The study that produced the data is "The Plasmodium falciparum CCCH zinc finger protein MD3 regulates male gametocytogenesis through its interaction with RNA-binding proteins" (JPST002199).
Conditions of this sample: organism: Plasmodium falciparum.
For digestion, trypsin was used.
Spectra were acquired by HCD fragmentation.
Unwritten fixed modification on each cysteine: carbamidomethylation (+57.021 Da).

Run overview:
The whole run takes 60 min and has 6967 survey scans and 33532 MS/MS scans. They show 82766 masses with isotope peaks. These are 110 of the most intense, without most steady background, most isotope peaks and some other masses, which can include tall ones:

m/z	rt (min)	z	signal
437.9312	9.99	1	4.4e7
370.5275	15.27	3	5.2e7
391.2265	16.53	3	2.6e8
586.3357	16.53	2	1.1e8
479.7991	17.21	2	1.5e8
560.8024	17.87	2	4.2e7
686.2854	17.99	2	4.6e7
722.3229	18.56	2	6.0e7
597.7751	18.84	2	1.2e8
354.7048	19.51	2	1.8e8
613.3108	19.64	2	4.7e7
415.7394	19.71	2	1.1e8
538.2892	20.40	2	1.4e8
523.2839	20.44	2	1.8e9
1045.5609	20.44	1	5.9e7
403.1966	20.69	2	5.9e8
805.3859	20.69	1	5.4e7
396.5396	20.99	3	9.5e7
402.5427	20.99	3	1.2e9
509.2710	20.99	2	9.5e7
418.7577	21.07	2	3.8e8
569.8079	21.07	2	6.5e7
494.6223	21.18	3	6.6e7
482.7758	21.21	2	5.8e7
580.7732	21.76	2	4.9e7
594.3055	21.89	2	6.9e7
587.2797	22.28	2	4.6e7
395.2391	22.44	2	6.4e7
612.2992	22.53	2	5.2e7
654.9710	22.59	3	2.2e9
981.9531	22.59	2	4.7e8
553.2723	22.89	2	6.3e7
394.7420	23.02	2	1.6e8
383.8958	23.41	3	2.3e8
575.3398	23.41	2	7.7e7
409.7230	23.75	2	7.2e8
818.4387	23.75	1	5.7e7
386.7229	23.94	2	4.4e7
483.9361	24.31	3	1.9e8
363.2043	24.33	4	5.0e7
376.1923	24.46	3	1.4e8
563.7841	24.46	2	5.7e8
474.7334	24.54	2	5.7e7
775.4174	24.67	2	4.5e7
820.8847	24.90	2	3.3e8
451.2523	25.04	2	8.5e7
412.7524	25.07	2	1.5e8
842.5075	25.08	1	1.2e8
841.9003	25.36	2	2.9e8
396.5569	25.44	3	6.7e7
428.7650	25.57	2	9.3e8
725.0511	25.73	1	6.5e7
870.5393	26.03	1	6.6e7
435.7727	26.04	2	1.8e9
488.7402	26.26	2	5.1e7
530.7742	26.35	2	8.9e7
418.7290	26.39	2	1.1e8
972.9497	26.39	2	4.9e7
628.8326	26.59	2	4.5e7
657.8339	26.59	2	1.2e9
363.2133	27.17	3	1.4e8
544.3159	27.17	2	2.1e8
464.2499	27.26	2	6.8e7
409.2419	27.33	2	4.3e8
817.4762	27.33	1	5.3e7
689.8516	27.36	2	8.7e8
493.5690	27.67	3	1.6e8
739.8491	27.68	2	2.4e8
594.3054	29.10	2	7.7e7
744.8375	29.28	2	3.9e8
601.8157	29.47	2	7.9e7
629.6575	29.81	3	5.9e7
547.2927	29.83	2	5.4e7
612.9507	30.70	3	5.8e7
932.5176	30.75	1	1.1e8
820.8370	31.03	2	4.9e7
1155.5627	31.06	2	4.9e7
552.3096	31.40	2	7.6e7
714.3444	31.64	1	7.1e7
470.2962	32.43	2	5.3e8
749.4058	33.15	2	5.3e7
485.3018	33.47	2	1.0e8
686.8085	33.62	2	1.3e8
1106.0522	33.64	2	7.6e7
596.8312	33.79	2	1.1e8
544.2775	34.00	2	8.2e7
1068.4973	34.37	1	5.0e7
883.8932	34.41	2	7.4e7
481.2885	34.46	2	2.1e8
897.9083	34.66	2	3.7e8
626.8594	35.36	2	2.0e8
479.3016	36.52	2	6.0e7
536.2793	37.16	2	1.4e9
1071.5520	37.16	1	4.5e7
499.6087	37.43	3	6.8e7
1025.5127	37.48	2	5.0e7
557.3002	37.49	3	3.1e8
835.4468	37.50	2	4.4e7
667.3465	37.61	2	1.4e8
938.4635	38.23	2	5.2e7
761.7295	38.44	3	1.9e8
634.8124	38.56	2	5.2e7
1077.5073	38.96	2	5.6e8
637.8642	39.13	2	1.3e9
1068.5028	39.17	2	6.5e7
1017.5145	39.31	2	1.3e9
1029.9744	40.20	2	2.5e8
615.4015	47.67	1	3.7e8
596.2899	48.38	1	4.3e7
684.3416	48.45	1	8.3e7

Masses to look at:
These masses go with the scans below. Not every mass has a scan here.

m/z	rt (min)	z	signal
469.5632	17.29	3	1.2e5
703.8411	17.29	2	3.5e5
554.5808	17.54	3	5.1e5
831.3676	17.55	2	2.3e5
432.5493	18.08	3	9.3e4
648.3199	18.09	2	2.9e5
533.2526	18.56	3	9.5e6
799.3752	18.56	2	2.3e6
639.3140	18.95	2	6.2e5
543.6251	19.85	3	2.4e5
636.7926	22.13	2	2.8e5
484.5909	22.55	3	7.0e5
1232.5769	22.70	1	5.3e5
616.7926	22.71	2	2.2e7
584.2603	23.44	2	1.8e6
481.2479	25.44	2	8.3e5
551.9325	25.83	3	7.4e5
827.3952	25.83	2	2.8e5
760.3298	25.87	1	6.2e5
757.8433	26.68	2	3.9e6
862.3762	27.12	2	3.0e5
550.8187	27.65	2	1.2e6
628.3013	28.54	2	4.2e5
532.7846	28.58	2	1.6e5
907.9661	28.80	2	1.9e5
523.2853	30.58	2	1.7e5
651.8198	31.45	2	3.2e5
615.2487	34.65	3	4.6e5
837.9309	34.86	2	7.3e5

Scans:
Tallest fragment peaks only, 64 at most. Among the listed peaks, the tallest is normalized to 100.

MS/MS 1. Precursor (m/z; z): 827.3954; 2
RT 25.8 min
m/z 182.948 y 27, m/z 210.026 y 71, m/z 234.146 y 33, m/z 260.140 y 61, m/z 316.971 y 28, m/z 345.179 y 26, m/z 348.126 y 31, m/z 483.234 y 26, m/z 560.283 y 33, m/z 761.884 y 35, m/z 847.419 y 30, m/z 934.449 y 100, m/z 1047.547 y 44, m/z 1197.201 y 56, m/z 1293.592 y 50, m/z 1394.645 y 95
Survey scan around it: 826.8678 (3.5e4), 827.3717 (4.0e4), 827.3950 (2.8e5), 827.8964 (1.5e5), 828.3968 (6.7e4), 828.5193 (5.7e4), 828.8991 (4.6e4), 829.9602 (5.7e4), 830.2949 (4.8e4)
Fragment assignments: y2 = 234.146, y7 = 847.419, y8 = 934.449, y9 = 1047.547, y11 = 1293.592, y12 = 1394.645, y13++ = 761.884, b2 = 260.140, y3-H2O = 345.179, int. TDM = 348.126
Proposed sequence: MKTDMLSIQNEESK, toss-up, 50% / MKTDMLSLQNEESK, toss-up, 50%
Leucine and isoleucine cannot be told apart here.

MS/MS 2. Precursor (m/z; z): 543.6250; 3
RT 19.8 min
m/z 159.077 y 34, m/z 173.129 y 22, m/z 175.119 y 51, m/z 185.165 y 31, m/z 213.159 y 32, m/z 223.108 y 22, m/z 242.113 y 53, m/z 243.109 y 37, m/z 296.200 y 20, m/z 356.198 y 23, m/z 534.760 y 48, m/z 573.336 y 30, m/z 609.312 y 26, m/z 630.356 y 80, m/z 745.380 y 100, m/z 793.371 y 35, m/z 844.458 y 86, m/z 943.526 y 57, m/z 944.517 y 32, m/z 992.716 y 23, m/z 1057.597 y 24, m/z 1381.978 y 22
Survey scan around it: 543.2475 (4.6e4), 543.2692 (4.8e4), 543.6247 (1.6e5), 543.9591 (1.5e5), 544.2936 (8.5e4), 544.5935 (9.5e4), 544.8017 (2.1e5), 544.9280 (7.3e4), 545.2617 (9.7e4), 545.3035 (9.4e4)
Fragment assignments: y6 = 573.336, y7 = 630.356, y8 = 745.380, y9 = 844.458, y10 = 943.526, b2 = 159.077, b3-H2O = 242.113, int. LV-CO = 185.165, int. LV = 213.159, int. NQ = 243.109
Proposed sequence: ASTANQLVVDGPSKGGK, very likely, 90%

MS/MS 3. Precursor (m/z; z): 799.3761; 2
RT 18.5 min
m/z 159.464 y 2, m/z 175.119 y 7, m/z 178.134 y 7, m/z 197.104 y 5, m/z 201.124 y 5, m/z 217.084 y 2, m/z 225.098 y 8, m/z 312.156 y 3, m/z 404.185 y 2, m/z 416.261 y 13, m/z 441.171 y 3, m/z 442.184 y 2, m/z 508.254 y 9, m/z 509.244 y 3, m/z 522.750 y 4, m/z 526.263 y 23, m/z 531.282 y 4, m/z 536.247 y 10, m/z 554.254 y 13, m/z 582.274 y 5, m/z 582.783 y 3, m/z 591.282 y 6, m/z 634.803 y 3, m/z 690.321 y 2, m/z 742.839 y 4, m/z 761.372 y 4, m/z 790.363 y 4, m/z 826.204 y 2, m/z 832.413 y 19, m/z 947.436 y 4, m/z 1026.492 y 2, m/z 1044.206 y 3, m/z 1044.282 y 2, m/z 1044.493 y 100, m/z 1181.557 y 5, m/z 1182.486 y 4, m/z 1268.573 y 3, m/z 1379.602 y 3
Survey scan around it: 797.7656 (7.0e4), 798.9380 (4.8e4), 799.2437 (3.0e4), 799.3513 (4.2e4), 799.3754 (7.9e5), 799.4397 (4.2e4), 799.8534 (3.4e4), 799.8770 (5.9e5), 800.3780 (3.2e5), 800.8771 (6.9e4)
Fragment assignments: y1 = 175.119, y3 = 416.261, y4 = 531.282, y6 = 761.372, y7 = 832.413, y8 = 947.436, y9 = 1044.493, y9++ = 522.750, y10 = 1181.557, y10++ = 591.282, y11 = 1268.573, y11++ = 634.803, y13++ = 742.839, b2 = 201.124, b5 = 554.254, b11 = 1182.486, y9-H2O = 1026.492, y10-H2O++ = 582.274, y12-H2O = 1379.602, y12-H2O++ = 690.321, b3-H2O = 312.156, b5-H2O = 536.247, a5 = 526.263, p-H2O++ = 790.363, int. SH-CO = 197.104, int. SH = 225.098, int. SESH = 441.171
Proposed sequence: LSESHPDATEDLQR, near certain, 99%

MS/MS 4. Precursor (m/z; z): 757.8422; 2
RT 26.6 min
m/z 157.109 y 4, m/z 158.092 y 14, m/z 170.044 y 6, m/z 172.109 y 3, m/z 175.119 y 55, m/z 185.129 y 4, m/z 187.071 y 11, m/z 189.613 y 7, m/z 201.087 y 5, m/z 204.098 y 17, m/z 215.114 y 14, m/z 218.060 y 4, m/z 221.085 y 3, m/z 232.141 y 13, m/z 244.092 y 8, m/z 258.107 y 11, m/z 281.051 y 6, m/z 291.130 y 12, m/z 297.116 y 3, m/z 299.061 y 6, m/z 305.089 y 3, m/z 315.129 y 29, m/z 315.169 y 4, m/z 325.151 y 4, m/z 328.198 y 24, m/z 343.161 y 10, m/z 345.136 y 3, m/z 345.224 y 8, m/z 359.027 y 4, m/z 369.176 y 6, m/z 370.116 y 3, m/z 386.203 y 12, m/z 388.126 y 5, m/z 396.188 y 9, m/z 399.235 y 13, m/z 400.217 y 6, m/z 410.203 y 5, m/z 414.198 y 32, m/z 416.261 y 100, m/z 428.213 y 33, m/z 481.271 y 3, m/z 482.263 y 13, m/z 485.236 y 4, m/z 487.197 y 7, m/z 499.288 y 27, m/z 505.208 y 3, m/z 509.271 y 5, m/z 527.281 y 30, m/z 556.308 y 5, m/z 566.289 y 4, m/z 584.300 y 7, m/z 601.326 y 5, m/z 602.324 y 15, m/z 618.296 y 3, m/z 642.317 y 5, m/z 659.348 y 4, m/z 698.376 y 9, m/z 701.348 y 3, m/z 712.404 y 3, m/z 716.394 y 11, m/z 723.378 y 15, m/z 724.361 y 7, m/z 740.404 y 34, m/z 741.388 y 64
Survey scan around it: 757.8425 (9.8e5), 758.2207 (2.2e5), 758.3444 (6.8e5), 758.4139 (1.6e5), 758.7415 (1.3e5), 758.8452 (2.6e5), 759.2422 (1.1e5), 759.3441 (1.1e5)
Fragment assignments: y2 = 204.098, y3 = 291.130, b2 = 218.060, b3 = 305.089, b5 = 505.208, b6 = 618.296, y2-NH3 = 187.071, b4-H2O = 388.126, b5-H2O = 487.197
Proposed sequence: CGSTVITDQYVSGQ, likely, 70% / anything else, long shot, 30%

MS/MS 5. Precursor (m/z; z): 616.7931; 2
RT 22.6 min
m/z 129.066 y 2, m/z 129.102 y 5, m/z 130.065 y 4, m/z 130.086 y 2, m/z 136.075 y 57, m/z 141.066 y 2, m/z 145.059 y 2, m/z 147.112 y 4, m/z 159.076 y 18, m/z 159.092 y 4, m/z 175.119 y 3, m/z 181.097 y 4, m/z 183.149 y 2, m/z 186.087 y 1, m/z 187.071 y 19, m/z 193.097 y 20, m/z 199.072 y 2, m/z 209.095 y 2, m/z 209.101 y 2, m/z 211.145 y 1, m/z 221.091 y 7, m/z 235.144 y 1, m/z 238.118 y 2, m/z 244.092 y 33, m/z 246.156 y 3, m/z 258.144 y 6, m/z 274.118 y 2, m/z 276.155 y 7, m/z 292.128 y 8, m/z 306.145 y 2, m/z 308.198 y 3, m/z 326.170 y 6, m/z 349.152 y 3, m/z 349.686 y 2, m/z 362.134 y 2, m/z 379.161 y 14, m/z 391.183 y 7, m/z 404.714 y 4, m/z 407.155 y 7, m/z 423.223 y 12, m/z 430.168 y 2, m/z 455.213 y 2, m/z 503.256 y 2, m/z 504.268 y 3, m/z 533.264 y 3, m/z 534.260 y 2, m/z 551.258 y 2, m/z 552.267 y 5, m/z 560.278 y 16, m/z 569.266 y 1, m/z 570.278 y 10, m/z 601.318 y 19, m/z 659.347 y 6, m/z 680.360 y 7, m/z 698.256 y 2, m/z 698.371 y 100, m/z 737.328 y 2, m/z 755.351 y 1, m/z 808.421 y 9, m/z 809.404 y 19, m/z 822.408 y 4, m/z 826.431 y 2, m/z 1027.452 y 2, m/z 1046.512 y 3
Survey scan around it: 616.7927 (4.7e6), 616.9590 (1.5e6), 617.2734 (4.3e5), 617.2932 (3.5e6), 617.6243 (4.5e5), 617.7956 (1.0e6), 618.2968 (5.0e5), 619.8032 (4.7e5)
Fragment assignments: y1 = 147.112, y2 = 276.155, y3 = 391.183, y4 = 504.268, y5 = 601.318, y6 = 698.371, y6++ = 349.686, y7 = 826.431, y9 = 1046.512, b2 = 187.071, b3 = 244.092, b4 = 407.155, y1-H2O = 129.102, y1-NH3 = 130.086, y2-H2O = 258.144, y6-H2O = 680.360, y7-H2O = 808.421, y7-NH3 = 809.404, y7-H2O++ = 404.714, a2 = 159.076, a4 = 379.161, int. AG = 129.066, int. PL-CO = 183.149, int. GY-CO = 193.097, int. PL = 211.145, int. GY = 221.091, int. YQ = 292.128, int. PPL = 308.198, int. PLD = 326.170, int. GYQ = 349.152, int. PPLD = 423.223, int. PLDE = 455.213, int. PPLDE = 552.267, Imm-Y = 136.075
Proposed sequence: DAGYQPPLDEK, near certain, 99%

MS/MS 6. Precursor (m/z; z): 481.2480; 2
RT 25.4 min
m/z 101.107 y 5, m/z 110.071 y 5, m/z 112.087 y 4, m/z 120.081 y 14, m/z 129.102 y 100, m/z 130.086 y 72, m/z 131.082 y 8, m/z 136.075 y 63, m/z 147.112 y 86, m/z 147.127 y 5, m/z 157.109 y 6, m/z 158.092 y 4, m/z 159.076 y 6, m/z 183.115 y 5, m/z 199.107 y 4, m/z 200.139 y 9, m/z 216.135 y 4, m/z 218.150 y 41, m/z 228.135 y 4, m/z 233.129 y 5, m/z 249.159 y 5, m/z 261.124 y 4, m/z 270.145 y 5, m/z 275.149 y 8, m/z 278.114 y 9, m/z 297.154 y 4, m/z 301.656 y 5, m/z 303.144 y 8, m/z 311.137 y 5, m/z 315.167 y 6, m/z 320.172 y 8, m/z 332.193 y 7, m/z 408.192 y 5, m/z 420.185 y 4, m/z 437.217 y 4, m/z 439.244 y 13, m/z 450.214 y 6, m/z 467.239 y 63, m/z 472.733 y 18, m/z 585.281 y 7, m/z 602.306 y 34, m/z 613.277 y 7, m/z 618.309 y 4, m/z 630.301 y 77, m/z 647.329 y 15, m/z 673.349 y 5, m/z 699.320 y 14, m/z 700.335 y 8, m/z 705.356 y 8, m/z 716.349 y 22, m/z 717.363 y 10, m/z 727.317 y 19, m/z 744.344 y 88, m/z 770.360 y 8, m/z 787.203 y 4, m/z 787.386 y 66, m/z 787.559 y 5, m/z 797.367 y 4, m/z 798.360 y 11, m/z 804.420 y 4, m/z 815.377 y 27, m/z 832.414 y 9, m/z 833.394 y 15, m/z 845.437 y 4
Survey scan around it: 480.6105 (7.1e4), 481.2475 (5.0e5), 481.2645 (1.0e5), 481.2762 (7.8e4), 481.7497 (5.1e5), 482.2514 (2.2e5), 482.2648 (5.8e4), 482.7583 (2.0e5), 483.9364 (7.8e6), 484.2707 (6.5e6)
Fragment assignments: y1 = 147.112, y2 = 218.150, y3 = 332.193, b2 = 320.172, b3 = 467.239, b4 = 630.301, b5 = 744.344, b6 = 815.377, b6++ = 408.192, y1-H2O = 129.102, y1-NH3 = 130.086, y2-H2O = 200.139, y3-NH3 = 315.167, b2-NH3 = 303.144, b3-NH3 = 450.214, b4-NH3 = 613.277, b5-NH3 = 727.317, b6-H2O = 797.367, b6-NH3 = 798.360, a3 = 439.244, a4 = 602.306, a5 = 716.349, a6 = 787.386, p-NH3++ = 472.733, int. YN = 278.114, int. YF = 311.137, Imm-K = 101.107, Imm-R-NH3 = 112.087, Imm-F = 120.081, Imm-Y = 136.075
Proposed sequence: RYFYNAK, near certain, 98%

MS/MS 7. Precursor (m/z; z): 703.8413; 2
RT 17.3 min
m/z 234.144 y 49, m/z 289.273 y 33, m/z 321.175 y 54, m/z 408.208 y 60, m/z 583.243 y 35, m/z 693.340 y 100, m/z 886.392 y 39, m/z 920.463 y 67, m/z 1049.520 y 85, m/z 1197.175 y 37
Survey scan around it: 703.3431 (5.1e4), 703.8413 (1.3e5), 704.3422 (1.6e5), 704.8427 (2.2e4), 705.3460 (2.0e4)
Fragment assignments: y2 = 234.144, y3 = 321.175, y4 = 408.208, y7 = 693.340, y9 = 920.463, y10 = 1049.520, b8 = 886.392, b5-H2O = 583.243
Proposed sequence: NDKENIGDISSSK, near certain, 99%

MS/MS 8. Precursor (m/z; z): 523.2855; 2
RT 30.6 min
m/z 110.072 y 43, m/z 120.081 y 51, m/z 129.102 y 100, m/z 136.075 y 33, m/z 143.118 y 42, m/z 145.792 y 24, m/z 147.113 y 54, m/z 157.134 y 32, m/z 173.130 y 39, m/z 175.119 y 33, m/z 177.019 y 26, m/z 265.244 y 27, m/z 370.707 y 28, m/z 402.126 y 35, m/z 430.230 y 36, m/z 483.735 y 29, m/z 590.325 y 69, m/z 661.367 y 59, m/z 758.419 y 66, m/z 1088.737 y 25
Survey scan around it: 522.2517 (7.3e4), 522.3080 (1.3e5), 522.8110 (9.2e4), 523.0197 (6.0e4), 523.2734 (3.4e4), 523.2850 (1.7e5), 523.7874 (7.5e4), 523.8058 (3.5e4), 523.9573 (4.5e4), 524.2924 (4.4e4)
Fragment assignments: no assignments
Proposed sequence: none found

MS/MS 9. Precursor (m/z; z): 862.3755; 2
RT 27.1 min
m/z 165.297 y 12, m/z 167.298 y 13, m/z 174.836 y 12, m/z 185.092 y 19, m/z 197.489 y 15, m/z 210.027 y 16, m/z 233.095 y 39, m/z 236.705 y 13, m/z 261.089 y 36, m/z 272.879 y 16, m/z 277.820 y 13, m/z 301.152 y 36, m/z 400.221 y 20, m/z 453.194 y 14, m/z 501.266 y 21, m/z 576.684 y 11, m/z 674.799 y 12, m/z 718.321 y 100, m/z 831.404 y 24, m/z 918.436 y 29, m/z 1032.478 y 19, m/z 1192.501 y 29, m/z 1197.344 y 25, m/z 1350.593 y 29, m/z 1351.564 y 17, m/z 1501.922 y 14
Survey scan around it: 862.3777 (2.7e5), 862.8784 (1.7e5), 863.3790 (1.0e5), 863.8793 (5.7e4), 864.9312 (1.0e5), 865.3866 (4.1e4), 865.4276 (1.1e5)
Fragment assignments: y3 = 301.152, y4 = 400.221, y5 = 501.266, y7 = 718.321, y8 = 831.404, y9 = 918.436, y10 = 1032.478, y11 = 1192.501, y13 = 1350.593, b2 = 261.089, a2 = 233.095
Proposed sequence: EMLGTCNSIGCTVD(-18.01)GK, very likely, 85% / anything else, long shot, 15%

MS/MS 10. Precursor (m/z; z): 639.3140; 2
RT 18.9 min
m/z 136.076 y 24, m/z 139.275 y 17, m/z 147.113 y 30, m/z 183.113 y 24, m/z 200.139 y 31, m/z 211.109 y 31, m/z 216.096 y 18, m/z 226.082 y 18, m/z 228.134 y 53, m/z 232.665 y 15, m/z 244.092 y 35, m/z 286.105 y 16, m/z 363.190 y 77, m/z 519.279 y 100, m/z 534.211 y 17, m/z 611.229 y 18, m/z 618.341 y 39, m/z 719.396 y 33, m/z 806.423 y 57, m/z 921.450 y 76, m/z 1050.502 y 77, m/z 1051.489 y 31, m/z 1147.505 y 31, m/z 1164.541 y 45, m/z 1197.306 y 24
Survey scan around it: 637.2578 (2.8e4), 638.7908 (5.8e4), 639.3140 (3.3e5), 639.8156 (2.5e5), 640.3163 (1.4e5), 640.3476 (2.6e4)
Fragment assignments: y1 = 147.113, y3 = 363.190, y5 = 519.279, y6 = 618.341, y7 = 719.396, y8 = 806.423, y9 = 921.450, y10 = 1050.502, y11 = 1164.541, b2 = 228.134, y11-NH3 = 1147.505, b2-NH3 = 211.109, a2 = 200.139, int. NE-H2O = 226.082, int. NE = 244.092
Proposed sequence: INEDSTVGVTDK, near certain, 99%

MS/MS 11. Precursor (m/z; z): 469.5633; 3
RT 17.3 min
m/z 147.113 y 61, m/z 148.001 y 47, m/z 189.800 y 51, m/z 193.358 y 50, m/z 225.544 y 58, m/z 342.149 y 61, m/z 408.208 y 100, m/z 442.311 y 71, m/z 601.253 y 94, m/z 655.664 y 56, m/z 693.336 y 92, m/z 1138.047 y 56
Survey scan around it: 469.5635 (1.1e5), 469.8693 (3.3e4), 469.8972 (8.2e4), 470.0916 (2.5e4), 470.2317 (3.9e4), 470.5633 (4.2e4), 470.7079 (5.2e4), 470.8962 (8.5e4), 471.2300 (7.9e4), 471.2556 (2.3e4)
Fragment assignments: y1 = 147.113, y4 = 408.208, y7 = 693.336, b5 = 601.253
Proposed sequence: NDKENIGDISSSK, very likely, 90%

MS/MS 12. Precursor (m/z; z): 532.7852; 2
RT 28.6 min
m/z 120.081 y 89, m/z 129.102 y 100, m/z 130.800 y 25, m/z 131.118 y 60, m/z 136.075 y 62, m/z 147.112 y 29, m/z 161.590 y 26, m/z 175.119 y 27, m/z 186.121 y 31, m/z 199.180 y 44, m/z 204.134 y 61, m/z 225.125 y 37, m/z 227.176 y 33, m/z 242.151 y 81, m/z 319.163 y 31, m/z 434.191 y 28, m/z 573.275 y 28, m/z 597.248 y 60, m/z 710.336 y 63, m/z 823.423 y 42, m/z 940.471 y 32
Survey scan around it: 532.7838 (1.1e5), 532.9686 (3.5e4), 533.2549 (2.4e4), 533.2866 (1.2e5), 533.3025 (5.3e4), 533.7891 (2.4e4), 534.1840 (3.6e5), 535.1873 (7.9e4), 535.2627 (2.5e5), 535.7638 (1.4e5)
Fragment assignments: y1 = 147.112, y2 = 204.134, y3 = 319.163, y4 = 434.191, y5 = 597.248, y6 = 710.336, y7 = 823.423, b2 = 242.151, y1-H2O = 129.102, b2-NH3 = 225.125, int. IL-CO = 199.180, int. IL = 227.176, Imm-Y = 136.075
Proposed sequence: LQILYDDGK, near certain, 99%

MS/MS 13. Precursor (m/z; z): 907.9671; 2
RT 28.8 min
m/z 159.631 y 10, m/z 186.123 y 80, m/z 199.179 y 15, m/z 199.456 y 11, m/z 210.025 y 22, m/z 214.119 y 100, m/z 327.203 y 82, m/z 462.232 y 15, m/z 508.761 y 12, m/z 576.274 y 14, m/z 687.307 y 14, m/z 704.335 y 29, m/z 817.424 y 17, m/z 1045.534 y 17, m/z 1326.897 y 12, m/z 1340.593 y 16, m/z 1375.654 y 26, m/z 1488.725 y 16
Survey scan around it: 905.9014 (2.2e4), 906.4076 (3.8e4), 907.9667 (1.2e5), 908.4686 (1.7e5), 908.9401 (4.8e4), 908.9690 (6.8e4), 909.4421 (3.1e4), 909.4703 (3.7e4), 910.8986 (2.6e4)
Fragment assignments: y4 = 462.232, y5 = 576.274, y6 = 704.335, y7 = 817.424, y9 = 1045.534, y12 = 1375.654, y13 = 1488.725, b2 = 214.119, b3 = 327.203, y6-NH3 = 687.307, a2 = 186.123
Proposed sequence: NVIISNEDIIQNNNSK, near certain, 99%

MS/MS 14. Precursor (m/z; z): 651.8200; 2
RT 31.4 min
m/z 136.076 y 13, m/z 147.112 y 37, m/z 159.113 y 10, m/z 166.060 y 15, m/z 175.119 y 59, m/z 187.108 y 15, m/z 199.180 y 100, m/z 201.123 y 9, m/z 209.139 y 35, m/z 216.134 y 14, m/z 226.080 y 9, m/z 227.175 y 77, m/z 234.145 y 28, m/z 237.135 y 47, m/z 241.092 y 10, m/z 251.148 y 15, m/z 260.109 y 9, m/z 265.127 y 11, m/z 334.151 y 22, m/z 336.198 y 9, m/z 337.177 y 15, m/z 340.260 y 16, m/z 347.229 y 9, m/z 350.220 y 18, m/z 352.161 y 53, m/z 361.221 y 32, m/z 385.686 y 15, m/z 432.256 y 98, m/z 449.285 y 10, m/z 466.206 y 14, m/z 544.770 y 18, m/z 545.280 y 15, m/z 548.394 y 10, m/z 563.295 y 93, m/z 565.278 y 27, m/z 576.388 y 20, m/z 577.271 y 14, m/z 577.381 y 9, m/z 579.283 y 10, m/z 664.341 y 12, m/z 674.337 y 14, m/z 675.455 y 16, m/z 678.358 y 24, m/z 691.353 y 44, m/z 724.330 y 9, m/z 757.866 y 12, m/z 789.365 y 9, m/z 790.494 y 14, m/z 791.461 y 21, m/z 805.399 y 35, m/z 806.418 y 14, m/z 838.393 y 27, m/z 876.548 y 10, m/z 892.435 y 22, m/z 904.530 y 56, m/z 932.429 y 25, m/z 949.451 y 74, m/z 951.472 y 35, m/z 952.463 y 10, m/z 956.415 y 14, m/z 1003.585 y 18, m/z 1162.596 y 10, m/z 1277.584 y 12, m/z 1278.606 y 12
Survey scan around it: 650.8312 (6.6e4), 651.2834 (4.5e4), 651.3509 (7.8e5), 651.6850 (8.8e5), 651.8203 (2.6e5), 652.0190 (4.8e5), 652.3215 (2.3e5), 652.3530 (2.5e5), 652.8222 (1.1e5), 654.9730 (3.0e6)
Fragment assignments: y1 = 147.112, y2 = 234.145, y3 = 347.229, y7 = 838.393, y8 = 951.472, y9++ = 544.770, b3 = 352.161, b5 = 579.283, b8 = 956.415, y2-H2O = 216.134, b3-H2O = 334.151, a2 = 187.108
Proposed sequence: DVHLNFDDLSK, near certain, 99%
Looks chimeric with: ILIVHVDNVGSNQMASVR/3 at m/z 651.35, with y1 = 175.119, b2 = 227.175, b3 = 340.260, y3 = 361.221, y4 = 432.256, y5 = 563.295, b5 = 576.388, b6 = 675.455, y6 = 691.353, y7 = 805.399, y9 = 949.451, b9 = 1003.585, y12 = 1277.584

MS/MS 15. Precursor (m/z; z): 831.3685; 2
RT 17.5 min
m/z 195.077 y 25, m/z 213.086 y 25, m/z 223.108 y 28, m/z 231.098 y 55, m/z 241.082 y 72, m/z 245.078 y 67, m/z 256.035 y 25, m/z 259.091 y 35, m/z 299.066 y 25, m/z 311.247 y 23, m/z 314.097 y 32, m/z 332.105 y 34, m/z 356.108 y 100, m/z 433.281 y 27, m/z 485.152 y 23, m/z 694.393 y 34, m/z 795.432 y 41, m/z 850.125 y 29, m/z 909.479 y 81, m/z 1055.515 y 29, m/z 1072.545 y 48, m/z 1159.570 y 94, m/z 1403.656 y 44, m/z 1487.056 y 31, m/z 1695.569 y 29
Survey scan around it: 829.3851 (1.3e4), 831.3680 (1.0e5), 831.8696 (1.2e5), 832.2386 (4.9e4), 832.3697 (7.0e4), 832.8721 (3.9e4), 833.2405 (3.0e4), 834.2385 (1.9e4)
Fragment assignments: y4 = 433.281, y6 = 694.393, y7 = 795.432, y8 = 909.479, y9 = 1072.545, y10 = 1159.570, y12 = 1403.656, b2 = 259.091, y9-NH3 = 1055.515, b2-H2O = 241.082, b3-H2O = 356.108, b4-H2O = 485.152, a2 = 231.098, int. ED = 245.078
Proposed sequence: EEDESYNTFNGTKK, near certain, 99%

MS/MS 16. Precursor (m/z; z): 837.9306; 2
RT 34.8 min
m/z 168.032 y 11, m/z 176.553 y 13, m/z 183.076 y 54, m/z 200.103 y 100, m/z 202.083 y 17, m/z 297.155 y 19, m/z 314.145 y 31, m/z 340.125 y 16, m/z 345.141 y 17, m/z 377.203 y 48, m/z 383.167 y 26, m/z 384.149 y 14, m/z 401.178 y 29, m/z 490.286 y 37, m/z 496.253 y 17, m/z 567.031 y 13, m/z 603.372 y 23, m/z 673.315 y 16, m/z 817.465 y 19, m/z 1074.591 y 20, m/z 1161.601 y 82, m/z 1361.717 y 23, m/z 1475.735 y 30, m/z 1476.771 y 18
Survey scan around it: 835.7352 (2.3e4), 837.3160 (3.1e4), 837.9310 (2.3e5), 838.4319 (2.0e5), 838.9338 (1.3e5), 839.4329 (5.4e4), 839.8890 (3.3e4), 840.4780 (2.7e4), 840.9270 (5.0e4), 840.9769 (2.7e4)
Fragment assignments: y3 = 377.203, y4 = 490.286, y5 = 603.372, y7 = 817.465, y10 = 1161.601, y12 = 1361.717, b2 = 200.103, b3 = 314.145, b4 = 401.178, b2-NH3 = 183.076, b4-H2O = 383.167, b4-NH3 = 384.149, b5-H2O = 496.253, int. NS = 202.083, int. SQE = 345.141
Proposed sequence: AQNSISQEVDILTEK, near certain, 99%

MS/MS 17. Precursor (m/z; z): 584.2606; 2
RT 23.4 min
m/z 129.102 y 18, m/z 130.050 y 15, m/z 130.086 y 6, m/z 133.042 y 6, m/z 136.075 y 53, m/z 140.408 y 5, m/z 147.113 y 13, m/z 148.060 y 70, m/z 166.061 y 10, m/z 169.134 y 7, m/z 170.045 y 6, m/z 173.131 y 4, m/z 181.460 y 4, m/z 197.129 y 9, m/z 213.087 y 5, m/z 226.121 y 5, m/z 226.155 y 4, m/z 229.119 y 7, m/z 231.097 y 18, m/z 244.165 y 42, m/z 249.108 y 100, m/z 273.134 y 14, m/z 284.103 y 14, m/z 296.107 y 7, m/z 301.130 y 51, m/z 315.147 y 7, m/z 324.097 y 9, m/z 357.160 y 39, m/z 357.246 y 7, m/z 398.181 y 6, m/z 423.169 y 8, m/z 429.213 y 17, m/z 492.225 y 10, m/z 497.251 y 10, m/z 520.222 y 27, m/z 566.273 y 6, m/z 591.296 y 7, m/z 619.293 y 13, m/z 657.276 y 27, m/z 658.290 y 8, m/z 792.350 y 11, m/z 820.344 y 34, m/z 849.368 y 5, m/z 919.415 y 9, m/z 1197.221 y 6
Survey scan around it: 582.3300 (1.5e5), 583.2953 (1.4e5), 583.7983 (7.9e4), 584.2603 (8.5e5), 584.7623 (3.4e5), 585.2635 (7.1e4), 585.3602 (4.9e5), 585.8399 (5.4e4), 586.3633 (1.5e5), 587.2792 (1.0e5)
Fragment assignments: y1 = 148.060, y2 = 249.108, b2 = 301.130, b3 = 398.181, b4 = 497.251, b5 = 657.276, b6 = 820.344, b7 = 919.415, y1-H2O = 130.050, y2-H2O = 231.097, a2 = 273.134, a6 = 792.350, int. PV-CO = 169.134, int. PV = 197.129, int. PVC = 357.160, int. VCY = 423.169, int. PVCY = 520.222, int. PVCYV = 619.293, Imm-C(cam) = 133.042, Imm-Y = 136.075
Proposed sequence: YHPVCYVTE, near certain, 99%

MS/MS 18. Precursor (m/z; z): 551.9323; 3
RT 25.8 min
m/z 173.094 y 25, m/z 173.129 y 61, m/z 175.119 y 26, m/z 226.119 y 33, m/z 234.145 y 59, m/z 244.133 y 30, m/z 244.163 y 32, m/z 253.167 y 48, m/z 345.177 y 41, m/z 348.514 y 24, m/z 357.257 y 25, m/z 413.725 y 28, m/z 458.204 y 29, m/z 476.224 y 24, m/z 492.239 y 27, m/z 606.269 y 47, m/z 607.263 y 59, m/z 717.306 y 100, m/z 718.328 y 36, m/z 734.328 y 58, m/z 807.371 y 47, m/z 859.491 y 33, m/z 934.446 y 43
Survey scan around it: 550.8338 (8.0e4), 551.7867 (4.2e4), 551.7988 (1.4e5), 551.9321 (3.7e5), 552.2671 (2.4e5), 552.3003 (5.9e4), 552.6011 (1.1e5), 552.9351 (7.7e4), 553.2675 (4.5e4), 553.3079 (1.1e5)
Fragment assignments: y2 = 234.145, y4 = 492.239, y5 = 606.269, y6 = 734.328, y8 = 934.446, b4 = 476.224, b5 = 607.263, b7 = 807.371, y3-H2O = 345.177, y3-H2O++ = 173.094, y6-NH3 = 717.306, b4-H2O = 458.204
Proposed sequence: MKTDMLSIQNEESK, toss-up, 50% / MKTDMLSLQNEESK, toss-up, 50%
Leucine and isoleucine cannot be told apart here.

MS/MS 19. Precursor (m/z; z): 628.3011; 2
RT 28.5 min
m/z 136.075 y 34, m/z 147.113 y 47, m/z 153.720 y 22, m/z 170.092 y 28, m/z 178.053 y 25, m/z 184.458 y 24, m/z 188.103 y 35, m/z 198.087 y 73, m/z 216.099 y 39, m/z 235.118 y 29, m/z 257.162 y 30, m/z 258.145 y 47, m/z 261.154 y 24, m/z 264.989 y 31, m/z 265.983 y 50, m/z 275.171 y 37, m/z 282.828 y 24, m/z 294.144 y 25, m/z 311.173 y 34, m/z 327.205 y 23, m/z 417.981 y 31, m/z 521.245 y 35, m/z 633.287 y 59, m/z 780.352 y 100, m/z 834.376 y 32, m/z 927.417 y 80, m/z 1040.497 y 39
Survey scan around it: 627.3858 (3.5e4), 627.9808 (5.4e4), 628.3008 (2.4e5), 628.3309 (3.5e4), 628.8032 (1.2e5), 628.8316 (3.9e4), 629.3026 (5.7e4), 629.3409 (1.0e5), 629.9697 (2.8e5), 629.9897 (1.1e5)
Fragment assignments: y1 = 147.113, y2 = 275.171, y5 = 633.287, y6 = 780.352, y7 = 927.417, y8 = 1040.497, b2 = 216.099, y2-H2O = 257.162, y2-NH3 = 258.145, b2-H2O = 198.087, b3-H2O = 311.173, b7-H2O = 834.376, a2 = 188.103
Proposed sequence: QSIFFNDEQK, near certain, 99%

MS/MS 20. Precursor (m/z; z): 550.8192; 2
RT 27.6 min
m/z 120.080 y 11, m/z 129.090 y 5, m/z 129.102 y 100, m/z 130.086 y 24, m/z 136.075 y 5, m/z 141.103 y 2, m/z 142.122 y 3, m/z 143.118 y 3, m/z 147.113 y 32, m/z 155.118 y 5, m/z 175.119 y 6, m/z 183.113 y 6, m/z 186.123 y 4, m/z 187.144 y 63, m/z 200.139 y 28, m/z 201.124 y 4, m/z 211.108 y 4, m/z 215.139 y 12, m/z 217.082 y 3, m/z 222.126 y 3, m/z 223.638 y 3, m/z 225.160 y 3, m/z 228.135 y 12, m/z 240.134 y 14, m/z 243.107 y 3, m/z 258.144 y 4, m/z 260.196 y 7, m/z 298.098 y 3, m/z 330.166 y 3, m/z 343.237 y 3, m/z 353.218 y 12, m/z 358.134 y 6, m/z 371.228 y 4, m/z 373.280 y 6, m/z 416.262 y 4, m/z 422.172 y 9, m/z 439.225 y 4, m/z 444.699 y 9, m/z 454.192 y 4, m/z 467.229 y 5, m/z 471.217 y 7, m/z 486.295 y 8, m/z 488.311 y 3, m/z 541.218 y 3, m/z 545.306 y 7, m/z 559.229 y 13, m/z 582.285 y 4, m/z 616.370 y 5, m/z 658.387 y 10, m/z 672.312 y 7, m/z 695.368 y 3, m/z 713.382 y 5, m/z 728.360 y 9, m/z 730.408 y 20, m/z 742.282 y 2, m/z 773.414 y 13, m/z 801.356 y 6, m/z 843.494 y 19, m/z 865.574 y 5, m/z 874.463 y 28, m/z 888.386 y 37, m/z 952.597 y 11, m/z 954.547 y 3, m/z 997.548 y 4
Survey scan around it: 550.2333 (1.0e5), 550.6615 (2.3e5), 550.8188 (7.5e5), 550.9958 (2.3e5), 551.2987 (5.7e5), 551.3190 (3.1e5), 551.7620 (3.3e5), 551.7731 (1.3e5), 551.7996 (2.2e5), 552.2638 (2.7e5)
Fragment assignments: y1 = 147.113, y2 = 260.196, y3 = 373.280, y4 = 488.311, y5 = 616.370, y6 = 730.408, y7 = 843.494, y8++ = 486.295, b2 = 258.144, b3 = 371.228, b6 = 728.360, y1-H2O = 129.102, y1-NH3 = 130.086, y6-NH3 = 713.382, y8-NH3 = 954.547, b2-H2O = 240.134, b3-H2O = 353.218, a3 = 343.237, int. NQD = 358.134, int. LNQD = 471.217
Proposed sequence: (+42.01)-SKLNQDLLK, near certain, 99%

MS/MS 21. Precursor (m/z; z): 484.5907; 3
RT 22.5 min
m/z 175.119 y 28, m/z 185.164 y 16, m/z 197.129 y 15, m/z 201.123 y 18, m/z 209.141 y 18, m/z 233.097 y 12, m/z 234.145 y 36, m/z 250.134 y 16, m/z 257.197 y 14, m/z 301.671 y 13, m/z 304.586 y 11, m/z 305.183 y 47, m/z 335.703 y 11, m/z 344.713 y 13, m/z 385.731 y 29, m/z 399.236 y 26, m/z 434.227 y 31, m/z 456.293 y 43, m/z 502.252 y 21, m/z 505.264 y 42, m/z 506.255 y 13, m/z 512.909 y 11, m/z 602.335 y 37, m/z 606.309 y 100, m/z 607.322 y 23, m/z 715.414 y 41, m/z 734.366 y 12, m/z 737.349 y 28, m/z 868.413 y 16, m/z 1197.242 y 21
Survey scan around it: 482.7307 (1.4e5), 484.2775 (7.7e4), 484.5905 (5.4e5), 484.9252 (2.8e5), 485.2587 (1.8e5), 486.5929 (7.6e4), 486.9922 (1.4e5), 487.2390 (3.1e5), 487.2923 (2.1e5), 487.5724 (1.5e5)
Fragment assignments: y2 = 234.145, y3 = 305.183, y4 = 434.227, y5 = 505.264, y6 = 606.309, y7 = 737.349, b2 = 257.197, b5 = 602.335, b5++ = 301.671, b6 = 715.414, int. MT = 233.097
Proposed sequence: KKMVDIMTAEASK, near certain, 99%

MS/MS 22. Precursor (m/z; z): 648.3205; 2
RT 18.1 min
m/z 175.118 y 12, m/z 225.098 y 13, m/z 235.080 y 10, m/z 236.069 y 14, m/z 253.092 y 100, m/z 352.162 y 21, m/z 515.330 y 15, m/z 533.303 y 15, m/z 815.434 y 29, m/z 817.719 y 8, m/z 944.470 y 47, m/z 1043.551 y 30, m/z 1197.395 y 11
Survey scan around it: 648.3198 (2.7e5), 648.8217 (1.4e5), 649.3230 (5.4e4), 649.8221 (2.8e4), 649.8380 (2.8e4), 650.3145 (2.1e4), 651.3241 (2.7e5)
Fragment assignments: y1 = 175.118, y4 = 515.330, y7 = 815.434, y8 = 944.470, y9 = 1043.551, b2 = 253.092, b3 = 352.162, b2-H2O = 235.080, a2 = 225.098
Proposed sequence: DHVEGQDQLVR, near certain, 99%

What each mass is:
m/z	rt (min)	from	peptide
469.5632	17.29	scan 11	NDKENIGDISSSK
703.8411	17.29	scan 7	NDKENIGDISSSK
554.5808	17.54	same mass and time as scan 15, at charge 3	EEDESYNTFNGTKK
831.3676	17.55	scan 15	EEDESYNTFNGTKK
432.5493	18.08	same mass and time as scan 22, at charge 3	DHVEGQDQLVR
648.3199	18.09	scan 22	DHVEGQDQLVR
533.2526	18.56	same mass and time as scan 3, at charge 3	LSESHPDATEDLQR
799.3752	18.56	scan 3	LSESHPDATEDLQR
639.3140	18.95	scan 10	INEDSTVGVTDK
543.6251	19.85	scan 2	ASTANQLVVDGPSKGGK
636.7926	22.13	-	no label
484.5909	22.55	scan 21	KKMVDIMTAEASK
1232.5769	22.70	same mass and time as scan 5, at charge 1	DAGYQPPLDEK
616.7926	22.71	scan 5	DAGYQPPLDEK
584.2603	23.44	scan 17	YHPVCYVTE
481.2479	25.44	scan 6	RYFYNAK
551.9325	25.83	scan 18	MKTDMLSIQNEESK (I or L uncertain)
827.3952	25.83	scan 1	MKTDMLSIQNEESK (I or L uncertain)
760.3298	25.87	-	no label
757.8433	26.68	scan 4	CGSTVITDQYVSGQ (uncertain)
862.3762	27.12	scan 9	EMLGTCNSIGCTVD(-18.01)GK
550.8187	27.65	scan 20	(+42.01)-SKLNQDLLK
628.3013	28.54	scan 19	QSIFFNDEQK
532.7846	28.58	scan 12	LQILYDDGK
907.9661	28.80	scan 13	NVIISNEDIIQNNNSK
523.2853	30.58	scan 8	no label
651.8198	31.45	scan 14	DVHLNFDDLSK
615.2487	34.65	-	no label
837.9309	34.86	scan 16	AQNSISQEVDILTEK